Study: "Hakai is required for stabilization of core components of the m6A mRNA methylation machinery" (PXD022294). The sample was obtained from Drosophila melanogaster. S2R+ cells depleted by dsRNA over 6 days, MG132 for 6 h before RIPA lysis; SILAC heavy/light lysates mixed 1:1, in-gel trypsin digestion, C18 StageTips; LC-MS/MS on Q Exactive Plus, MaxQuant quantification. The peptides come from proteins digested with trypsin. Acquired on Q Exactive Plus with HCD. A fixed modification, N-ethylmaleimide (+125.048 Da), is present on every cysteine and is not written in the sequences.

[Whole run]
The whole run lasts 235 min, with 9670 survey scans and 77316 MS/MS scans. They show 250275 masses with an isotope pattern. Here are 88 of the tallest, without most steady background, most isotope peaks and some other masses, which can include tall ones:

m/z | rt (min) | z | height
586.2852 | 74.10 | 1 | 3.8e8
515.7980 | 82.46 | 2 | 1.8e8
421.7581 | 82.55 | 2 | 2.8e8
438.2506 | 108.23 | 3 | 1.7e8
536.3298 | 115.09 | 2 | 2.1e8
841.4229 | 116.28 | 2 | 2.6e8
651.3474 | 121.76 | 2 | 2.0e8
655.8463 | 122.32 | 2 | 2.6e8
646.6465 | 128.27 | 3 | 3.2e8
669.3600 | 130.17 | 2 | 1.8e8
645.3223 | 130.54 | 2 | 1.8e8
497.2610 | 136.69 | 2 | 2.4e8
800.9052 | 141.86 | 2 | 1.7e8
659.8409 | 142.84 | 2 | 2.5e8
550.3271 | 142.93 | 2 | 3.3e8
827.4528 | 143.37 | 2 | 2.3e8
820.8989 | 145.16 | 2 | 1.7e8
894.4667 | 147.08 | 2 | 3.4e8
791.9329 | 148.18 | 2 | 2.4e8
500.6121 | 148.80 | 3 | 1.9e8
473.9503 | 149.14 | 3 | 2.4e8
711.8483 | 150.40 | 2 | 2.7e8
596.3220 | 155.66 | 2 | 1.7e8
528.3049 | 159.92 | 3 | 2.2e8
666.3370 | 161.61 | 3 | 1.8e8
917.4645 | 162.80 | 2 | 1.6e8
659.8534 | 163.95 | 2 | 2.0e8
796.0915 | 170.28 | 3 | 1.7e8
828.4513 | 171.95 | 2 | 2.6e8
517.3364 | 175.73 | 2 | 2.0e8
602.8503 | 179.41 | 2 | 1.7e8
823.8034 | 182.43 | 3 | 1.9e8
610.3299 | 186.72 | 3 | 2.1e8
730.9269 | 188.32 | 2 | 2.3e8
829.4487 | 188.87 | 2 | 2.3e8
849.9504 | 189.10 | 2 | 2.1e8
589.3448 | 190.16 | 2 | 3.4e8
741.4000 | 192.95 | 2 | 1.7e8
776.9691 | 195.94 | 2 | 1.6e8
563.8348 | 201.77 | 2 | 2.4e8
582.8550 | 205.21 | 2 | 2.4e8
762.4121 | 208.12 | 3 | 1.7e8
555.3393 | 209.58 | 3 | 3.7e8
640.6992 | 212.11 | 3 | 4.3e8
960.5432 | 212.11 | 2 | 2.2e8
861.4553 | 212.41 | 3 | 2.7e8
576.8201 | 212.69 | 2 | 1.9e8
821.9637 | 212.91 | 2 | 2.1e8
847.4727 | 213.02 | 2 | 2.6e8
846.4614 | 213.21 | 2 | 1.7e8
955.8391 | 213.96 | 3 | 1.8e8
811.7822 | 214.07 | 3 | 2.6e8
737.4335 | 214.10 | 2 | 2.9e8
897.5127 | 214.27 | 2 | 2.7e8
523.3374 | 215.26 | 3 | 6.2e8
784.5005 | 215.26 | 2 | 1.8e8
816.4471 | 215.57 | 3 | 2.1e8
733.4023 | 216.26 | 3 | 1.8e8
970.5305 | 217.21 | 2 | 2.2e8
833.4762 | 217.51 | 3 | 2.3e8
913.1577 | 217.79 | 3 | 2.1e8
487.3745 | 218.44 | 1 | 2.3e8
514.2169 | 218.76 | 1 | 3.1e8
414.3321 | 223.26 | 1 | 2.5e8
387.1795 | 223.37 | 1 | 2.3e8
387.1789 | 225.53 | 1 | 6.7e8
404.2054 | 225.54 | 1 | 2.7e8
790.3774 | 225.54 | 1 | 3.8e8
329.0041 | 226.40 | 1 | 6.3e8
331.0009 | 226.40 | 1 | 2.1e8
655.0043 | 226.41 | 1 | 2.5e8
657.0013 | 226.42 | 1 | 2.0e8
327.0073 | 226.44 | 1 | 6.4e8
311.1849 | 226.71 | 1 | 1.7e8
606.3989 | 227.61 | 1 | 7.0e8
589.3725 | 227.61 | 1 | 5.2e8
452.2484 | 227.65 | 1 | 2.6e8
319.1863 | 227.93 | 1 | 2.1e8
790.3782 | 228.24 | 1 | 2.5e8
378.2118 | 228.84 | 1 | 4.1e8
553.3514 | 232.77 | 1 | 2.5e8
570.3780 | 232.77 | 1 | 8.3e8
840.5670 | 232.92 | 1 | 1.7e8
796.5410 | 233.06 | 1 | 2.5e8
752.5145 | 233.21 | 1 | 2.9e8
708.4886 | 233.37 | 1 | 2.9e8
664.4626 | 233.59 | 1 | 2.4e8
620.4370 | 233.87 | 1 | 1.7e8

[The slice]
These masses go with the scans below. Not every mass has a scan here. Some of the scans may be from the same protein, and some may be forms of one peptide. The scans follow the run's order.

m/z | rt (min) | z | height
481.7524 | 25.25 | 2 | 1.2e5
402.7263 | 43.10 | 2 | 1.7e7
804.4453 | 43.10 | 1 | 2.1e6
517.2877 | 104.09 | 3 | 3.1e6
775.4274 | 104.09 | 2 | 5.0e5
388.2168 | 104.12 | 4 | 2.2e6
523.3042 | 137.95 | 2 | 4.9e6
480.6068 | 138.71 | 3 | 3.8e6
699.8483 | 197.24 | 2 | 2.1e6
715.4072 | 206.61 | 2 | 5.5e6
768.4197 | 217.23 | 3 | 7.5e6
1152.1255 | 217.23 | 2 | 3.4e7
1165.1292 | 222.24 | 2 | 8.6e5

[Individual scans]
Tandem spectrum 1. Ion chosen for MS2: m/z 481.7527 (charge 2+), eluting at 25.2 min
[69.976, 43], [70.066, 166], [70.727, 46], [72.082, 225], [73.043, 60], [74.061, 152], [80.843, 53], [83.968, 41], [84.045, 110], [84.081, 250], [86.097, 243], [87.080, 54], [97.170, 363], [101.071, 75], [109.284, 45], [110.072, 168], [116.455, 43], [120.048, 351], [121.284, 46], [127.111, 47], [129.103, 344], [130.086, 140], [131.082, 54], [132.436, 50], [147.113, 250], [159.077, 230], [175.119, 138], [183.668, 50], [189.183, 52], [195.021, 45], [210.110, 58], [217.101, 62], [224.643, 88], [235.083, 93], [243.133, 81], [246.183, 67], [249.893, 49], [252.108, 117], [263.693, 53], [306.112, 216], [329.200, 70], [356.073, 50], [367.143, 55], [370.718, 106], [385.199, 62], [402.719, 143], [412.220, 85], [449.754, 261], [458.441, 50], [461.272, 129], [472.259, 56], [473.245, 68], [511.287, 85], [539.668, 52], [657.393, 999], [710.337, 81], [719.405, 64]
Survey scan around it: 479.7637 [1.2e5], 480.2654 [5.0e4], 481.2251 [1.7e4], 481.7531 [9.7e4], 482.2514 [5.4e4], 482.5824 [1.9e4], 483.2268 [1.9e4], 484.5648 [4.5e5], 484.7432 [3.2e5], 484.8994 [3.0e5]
Suggested sequence: TGM[Oxidation]PVSQVK - high
Ions assigned:
mz,ion
657.39,y6
129.10,y1-H2O
449.75,prec-CH4SO++
84.08,imm. K-NH3
147.11,y1
159.08,b2
72.08,imm. V
306.11,b3
70.07,imm. P
74.06,a1
402.72,y7++
130.09,y1-NH3
461.27,y4
84.05,imm. Q-NH3
370.72,y7-CH4SO++
412.22,internal PVSQ
511.29,internal PVSQV
101.07,imm. Q
329.20,y6++
473.25,prec-NH3++
246.18,y2
131.08,a2

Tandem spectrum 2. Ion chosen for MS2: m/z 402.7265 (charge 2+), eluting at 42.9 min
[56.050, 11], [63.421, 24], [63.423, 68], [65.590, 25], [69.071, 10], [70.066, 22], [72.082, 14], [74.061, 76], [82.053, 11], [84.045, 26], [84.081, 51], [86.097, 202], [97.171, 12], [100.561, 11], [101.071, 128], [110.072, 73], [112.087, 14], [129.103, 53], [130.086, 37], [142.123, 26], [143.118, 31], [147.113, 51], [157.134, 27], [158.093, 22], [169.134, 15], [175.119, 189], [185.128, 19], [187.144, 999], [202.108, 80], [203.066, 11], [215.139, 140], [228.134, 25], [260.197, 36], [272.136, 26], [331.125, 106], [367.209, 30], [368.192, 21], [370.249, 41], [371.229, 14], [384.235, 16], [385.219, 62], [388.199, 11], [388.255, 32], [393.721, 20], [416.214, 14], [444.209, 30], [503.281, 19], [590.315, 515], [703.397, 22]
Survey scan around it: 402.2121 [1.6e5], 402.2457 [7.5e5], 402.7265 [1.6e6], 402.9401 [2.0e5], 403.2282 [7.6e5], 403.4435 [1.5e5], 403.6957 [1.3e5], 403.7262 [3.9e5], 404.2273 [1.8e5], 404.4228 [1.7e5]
Suggested sequence: TLSNELK - high
Ions assigned:
mz,ion
187.14,a2
590.32,y5
86.10,imm. L/I
215.14,b2
331.13,internal SNE
74.06,a1
129.10,y1-H2O
84.08,imm. K-NH3
147.11,y1
130.09,y1-NH3
260.20,y2
444.21,internal LSNE
84.05,imm. E-H2O
703.40,y6
393.72,prec-H2O++
503.28,y4
371.23,y3-H2O
416.21,b4

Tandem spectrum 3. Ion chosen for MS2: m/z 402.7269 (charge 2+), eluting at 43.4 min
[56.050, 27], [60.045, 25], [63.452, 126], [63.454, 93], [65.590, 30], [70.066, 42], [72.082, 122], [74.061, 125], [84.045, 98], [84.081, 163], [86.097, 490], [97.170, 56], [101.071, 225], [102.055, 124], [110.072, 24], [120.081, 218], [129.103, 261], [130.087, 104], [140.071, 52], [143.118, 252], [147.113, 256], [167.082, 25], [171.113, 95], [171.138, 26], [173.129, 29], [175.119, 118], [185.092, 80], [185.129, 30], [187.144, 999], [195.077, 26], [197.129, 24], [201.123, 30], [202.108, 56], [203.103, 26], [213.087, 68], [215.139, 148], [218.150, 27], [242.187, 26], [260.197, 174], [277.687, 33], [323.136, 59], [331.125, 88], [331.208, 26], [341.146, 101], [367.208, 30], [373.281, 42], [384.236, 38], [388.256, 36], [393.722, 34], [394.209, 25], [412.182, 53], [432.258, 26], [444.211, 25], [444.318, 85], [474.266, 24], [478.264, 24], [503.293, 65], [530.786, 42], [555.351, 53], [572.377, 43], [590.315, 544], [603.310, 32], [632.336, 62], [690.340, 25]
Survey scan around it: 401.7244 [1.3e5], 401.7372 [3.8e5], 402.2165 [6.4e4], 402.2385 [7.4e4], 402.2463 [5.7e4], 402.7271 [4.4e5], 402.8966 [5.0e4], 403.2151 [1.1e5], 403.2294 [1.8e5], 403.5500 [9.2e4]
The same precursor as scan 2 and at about the same time. Shared peaks include scan 2's b2, y1, y2 and y5.
Suggested sequence: TLSNELK - medium
Ions assigned:
mz,ion
187.14,a2
590.32,y5
86.10,imm. L/I
129.10,y1-H2O
147.11,y1
260.20,y2
84.08,imm. K-NH3
215.14,b2
74.06,a1
102.06,imm. E
130.09,y1-NH3
84.05,imm. E-H2O
331.13,internal SNE
393.72,prec-H2O++
201.12,internal LS
173.13,internal LS-CO
242.19,y2-H2O
60.05,imm. S
444.21,internal LSNE
394.21,prec-NH3++
197.13,b2-H2O

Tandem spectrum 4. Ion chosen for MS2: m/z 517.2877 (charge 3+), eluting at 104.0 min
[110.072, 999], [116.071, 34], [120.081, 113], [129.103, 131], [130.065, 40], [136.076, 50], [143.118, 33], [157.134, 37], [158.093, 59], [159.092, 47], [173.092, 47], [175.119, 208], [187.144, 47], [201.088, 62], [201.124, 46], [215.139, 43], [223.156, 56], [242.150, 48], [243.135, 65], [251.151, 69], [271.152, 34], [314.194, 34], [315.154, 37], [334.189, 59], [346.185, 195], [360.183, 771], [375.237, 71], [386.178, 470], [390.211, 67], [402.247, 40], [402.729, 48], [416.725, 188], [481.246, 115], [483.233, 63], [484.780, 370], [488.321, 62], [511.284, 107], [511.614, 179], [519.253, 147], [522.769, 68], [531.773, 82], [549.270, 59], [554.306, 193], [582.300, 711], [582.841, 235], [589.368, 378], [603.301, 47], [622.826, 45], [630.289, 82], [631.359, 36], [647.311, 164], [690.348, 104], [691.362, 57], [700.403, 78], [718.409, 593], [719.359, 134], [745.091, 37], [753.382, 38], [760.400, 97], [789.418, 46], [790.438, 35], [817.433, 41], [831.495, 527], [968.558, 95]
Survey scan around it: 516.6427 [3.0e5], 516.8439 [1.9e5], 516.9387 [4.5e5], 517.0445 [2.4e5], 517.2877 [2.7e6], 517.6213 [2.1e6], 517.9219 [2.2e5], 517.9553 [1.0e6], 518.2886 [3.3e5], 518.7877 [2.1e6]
Suggested sequence: NRDPVHLETLSIR - high
Ions assigned:
mz,ion
110.07,imm. H
360.18,b6++
582.30,b5
718.41,y6
831.50,y7
386.18,b3
589.37,y5
484.78,y8++
582.84,y10++
175.12,y1
554.31,a5
416.73,b7++
511.61,prec-NH3+++
719.36,b6
481.25,b8++
511.28,prec-H2O+++
968.56,y8
531.77,b9++
700.40,y6-H2O
375.24,y3
251.15,internal HL
522.77,b9-H2O++
243.14,internal LE
483.23,b4
488.32,y4
158.09,y1-NH3
334.19,internal PVH
691.36,a6
223.16,internal HL-CO
187.14,internal TL-CO
201.12,internal LS
622.83,b11-H2O++
215.14,internal TL
271.15,b2

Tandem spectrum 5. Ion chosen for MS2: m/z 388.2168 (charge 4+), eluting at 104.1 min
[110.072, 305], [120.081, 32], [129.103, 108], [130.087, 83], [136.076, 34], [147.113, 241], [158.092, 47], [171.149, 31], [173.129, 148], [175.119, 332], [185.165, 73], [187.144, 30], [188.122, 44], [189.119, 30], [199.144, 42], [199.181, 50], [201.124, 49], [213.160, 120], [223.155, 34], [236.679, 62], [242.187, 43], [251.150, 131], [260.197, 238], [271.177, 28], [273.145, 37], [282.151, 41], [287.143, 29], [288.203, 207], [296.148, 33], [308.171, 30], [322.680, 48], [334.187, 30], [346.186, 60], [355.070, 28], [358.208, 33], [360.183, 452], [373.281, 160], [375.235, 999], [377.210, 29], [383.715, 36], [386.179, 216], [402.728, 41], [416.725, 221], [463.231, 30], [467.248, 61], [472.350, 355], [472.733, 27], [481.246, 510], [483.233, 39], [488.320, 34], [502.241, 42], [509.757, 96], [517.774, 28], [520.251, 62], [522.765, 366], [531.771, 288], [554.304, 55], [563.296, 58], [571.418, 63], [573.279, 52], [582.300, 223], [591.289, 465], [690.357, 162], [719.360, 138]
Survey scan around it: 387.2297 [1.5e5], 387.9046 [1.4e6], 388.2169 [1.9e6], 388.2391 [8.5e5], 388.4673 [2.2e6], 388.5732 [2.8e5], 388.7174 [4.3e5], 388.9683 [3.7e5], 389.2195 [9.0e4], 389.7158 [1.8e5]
The same neutral mass as scan 4, in a different charge state and at about the same time. Recurring here: scan 4's b6, b6++, b7++, b8++, b9++, y1, y3 and y4.
Suggested sequence: NRDPVHLETLSIR - high
Ions assigned:
mz,ion
375.24,y3
481.25,b8++
360.18,b6++
522.77,b9-H2O++
175.12,y1
110.07,imm. H
531.77,b9++
582.30,b5
416.73,b7++
386.18,b3
288.20,y2
173.13,internal LS-CO
719.36,b6
554.30,a5
201.12,internal LS
158.09,y1-NH3
188.12,y3++
483.23,b4
383.72,prec-H2O++++
488.32,y4
358.21,y3-NH3
334.19,internal PVH
271.18,y2-NH3
472.73,b8-NH3++
Another precursor seems to contribute: LHGPDAVVIIK (3+), giving y1 147.11, b2 251.15, y2 260.20, b3 308.17, y3 373.28, y4 472.35, b5 520.25, y5 571.42, b6 591.29, b7 690.36

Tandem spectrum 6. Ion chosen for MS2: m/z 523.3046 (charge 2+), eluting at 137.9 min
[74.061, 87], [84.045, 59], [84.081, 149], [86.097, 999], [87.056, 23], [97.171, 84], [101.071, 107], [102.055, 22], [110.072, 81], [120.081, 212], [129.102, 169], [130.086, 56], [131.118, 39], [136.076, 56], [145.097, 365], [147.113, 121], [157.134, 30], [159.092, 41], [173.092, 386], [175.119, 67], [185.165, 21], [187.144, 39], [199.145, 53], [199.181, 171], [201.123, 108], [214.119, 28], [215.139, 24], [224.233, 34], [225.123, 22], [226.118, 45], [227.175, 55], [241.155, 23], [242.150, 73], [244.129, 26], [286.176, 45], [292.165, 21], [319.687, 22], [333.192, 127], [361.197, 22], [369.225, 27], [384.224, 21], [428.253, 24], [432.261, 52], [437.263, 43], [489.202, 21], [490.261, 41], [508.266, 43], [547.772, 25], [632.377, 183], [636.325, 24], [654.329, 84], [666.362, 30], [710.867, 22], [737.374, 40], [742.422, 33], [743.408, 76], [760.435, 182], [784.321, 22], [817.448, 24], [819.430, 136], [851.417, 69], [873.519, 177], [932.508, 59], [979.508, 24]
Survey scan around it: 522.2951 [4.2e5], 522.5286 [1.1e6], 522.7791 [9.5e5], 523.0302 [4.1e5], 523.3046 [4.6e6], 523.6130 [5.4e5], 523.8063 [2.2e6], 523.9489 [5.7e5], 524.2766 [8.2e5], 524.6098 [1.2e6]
Suggested sequence: TALQSLVWK - high
Ions assigned:
mz,ion
86.10,imm. L/I
173.09,b2
145.10,a2
632.38,y5
760.44,y6
873.52,y7
129.10,y1-H2O
84.08,imm. K-NH3
333.19,y2
147.11,y1
201.12,internal SL
101.07,imm. Q
74.06,a1
743.41,y6-NH3
242.15,internal LQ
84.05,imm. Q-NH3
130.09,y1-NH3
432.26,y3
286.18,b3
437.26,y7++
159.09,imm. W
742.42,y6-H2O
428.25,internal QSLV

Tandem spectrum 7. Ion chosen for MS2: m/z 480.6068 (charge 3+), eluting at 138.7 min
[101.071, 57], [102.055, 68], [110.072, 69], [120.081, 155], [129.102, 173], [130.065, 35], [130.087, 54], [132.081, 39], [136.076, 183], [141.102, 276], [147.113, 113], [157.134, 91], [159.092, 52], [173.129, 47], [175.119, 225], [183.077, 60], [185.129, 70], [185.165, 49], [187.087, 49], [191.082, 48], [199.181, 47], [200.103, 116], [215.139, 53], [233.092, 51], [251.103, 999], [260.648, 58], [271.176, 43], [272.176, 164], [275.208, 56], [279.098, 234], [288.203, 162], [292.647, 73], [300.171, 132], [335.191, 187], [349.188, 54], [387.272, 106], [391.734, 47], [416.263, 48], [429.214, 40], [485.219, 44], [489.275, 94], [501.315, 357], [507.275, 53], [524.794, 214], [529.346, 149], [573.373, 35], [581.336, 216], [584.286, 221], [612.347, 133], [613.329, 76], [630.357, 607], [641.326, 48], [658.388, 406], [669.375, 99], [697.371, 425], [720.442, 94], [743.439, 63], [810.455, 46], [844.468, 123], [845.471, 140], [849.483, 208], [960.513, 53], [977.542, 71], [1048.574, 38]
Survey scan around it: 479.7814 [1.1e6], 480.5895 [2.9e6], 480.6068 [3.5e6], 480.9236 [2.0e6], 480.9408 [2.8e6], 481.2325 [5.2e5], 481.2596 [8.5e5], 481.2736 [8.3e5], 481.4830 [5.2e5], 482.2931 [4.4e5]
Suggested sequence: VLHSM[Oxidation]LLENVLR - high
Ions assigned:
mz,ion
630.36,y5
697.37,b6
501.32,y4
175.12,y1
584.29,b5
288.20,y2
612.35,y5-H2O
387.27,y3
669.38,a6
613.33,y5-NH3
292.65,b5++
110.07,imm. H
102.06,imm. E
743.44,y6
349.19,b6++
185.17,a2
810.46,b7
485.22,internal LHSM[Oxidation]
271.18,y2-NH3
Another precursor seems to contribute: DYLAQEFNALKK (3+), giving y1 147.11, y2 275.21, b2 279.10, y5 573.37, y6 720.44, y7 849.48, y8 977.54, y9 1048.57

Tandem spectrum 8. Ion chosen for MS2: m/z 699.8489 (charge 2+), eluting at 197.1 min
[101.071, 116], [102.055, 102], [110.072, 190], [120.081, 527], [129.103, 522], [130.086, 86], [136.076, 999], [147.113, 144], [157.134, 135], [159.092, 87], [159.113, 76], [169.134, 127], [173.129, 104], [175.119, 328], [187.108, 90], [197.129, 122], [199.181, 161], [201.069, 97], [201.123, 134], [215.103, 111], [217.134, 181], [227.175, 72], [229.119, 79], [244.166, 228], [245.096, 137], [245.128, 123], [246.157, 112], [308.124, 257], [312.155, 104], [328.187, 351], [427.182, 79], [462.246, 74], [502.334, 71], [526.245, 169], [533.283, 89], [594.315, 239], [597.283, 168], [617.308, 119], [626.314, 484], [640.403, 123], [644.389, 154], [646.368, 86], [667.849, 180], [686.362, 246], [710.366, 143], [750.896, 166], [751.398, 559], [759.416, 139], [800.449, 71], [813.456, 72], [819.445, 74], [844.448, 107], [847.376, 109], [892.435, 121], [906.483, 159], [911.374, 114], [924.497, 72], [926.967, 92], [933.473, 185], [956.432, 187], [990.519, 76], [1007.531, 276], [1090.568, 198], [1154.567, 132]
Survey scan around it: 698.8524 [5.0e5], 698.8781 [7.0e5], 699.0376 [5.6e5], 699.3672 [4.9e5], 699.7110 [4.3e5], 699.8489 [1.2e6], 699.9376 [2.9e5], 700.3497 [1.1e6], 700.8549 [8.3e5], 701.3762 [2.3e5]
Suggested sequence: FPM[Oxidation]TFDWIVAR - high
Ions assigned:
mz,ion
120.08,imm. F
626.31,y10++
175.12,y1
1007.53,y8
594.32,y10-CH4SO++
1090.57,y9-CH4SO
217.13,a2
667.85,prec-CH4SO++
906.48,y7
644.39,y5
759.42,y6
1154.57,y9
245.13,b2
617.31,y10-H2O++
246.16,y2
159.09,imm. W

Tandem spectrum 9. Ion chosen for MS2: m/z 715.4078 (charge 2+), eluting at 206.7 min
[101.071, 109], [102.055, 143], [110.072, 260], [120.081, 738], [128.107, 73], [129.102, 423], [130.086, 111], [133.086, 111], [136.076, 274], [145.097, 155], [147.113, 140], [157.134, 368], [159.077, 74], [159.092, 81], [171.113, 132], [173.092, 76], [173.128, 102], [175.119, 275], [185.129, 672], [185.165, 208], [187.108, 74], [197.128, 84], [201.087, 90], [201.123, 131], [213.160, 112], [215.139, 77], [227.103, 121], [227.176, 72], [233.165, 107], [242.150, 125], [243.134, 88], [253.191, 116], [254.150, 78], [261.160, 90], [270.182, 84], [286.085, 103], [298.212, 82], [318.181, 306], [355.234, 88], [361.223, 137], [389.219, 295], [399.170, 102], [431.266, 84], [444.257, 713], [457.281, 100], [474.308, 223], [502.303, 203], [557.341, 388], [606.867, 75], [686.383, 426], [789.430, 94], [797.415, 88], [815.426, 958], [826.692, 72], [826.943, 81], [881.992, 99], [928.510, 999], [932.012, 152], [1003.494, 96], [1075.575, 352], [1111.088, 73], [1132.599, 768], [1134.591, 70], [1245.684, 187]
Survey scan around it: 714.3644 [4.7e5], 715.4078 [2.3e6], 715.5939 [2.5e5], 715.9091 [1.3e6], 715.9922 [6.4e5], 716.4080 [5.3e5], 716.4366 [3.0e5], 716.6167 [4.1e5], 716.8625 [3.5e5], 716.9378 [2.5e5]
Suggested sequence: LALGFLEELPATR - high
Ions assigned:
mz,ion
928.51,y8
815.43,y7
1132.60,y10
120.08,imm. F
444.26,y4
185.13,b2
686.38,y6
557.34,y5
157.13,a2
1075.58,y9
318.18,internal LGF
389.22,internal ALGF
175.12,y1
474.31,a5
502.30,b5
1245.68,y11
145.10,internal AT-CO
102.06,imm. E
171.11,internal LG
242.15,internal ALG
233.17,internal FL-CO
261.16,internal FL
243.13,internal LE
797.42,y7-H2O
355.23,b4
431.27,internal LGFL
298.21,b3
215.14,internal LE-CO
173.09,internal AT

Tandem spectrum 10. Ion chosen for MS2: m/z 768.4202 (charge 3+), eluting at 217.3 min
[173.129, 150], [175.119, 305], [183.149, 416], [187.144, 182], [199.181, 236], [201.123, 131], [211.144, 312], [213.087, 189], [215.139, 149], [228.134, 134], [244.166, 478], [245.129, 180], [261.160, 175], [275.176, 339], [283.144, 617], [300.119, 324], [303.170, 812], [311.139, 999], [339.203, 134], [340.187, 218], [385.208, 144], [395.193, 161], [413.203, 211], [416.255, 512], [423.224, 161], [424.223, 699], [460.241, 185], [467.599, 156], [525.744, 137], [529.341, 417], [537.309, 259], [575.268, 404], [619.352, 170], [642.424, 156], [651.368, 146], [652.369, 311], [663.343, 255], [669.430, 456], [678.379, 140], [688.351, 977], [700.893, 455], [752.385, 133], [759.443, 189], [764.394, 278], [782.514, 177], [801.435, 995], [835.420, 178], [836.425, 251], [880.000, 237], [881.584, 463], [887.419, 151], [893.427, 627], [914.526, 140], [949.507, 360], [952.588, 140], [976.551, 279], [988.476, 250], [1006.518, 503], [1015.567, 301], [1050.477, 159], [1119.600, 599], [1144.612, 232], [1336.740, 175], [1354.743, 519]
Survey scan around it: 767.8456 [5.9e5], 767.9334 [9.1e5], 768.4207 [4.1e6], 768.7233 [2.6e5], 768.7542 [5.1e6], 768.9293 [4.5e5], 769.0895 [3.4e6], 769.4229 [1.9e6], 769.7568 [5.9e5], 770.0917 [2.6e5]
Suggested sequence: YFILPDSLPLETLLIDDTPK - high
Ions assigned:
mz,ion
311.14,b2
801.44,y7
688.35,y6
424.22,b3
283.14,a2
1354.74,y12
244.17,y2
575.27,y5
949.51,b8
300.12,internal PDS
1015.57,y9
537.31,b4
836.43,b7
1144.61,y10
340.19,internal PLE
413.20,internal LPDS
460.24,y4
1336.74,y12-H2O
914.53,y8

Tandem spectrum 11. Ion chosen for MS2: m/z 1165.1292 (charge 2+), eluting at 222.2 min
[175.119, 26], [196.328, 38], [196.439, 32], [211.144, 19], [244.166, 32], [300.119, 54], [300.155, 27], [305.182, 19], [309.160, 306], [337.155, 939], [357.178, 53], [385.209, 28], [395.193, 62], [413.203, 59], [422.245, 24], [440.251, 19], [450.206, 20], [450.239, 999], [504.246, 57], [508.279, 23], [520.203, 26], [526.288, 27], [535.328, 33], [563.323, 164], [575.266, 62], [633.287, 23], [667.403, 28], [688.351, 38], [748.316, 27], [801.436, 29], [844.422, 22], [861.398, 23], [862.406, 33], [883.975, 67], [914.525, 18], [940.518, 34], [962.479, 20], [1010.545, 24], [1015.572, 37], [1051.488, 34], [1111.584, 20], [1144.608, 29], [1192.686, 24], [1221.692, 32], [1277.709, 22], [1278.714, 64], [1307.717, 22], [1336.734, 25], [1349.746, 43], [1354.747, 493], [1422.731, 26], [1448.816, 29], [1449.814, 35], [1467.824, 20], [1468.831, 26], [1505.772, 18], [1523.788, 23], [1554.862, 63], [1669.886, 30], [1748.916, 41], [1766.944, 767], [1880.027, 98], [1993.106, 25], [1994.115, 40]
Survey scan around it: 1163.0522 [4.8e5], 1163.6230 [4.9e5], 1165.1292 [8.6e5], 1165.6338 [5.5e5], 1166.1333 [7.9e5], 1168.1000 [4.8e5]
Relative to scan 10, this peptide measures about 26.01 Da heavier. The peaks in common include scan 10's y2, y5, y6, y7, y8, y9, y10 and y12. Shifted by that mass: scan 10's b3 to 450.24, b4 to 563.32.
Suggested sequence: [Delta:H(2)C(2)]-YFILPDSLPLETLLIDDTPK - fairly high
Ions assigned:
mz,ion
450.24,b3
337.16,b2
1766.94,y16
1354.75,y12
309.16,a2
563.32,b4
1880.03,y17
883.98,y16++
1554.86,y14
575.27,y5
413.20,internal LPDS
300.12,internal PDS
1994.12,y18 M+1
688.35,y6
1015.57,y9
1449.81,y13-H2O
940.52,y17++
535.33,a4
244.17,y2
1669.89,y15
801.44,y7
1144.61,y10
667.40,internal PLETLL
1468.83,y13 M+1
1336.73,y12-H2O
1993.11,y18
422.25,a3
844.42,b7-H2O
1467.82,y13
211.14,internal LP
914.53,y8

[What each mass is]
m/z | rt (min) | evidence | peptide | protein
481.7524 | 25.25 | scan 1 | TGM[Oxidation]PVSQVK | omd
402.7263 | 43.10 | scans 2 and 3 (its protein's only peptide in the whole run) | TLSNELK | Msp300 (rests on one peptide)
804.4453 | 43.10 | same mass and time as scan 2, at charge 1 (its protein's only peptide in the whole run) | TLSNELK | Msp300 (rests on one peptide)
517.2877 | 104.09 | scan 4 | NRDPVHLETLSIR | SmD1
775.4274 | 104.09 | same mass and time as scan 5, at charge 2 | NRDPVHLETLSIR | SmD1
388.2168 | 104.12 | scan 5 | NRDPVHLETLSIR | SmD1
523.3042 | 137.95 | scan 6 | TALQSLVWK | omd
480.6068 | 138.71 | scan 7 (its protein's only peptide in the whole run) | VLHSM[Oxidation]LLENVLR | MRP (rests on one peptide)
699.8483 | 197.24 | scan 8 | FPM[Oxidation]TFDWIVAR | omd
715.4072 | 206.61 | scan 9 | LALGFLEELPATR | omd
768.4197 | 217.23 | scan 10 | YFILPDSLPLETLLIDDTPK | SmD1
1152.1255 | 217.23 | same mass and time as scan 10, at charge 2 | YFILPDSLPLETLLIDDTPK | SmD1
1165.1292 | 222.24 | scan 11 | [Delta:H(2)C(2)]-YFILPDSLPLETLLIDDTPK | SmD1

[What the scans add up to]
- Scans 1, 6, 8 and 9: 4 peptides of Integrator complex subunit 5 (omd, Q9VFS6). These scans cover residues 35-47, 75-83, 105-113 and 190-200 of its 994 residues.
- Scans 4, 5, 10 and 11: 2 peptides of Probable small nuclear ribonucleoprotein Sm D1 (SmD1, Q9VU02). These scans cover residues 49-61 and 67-86 of its 124 residues.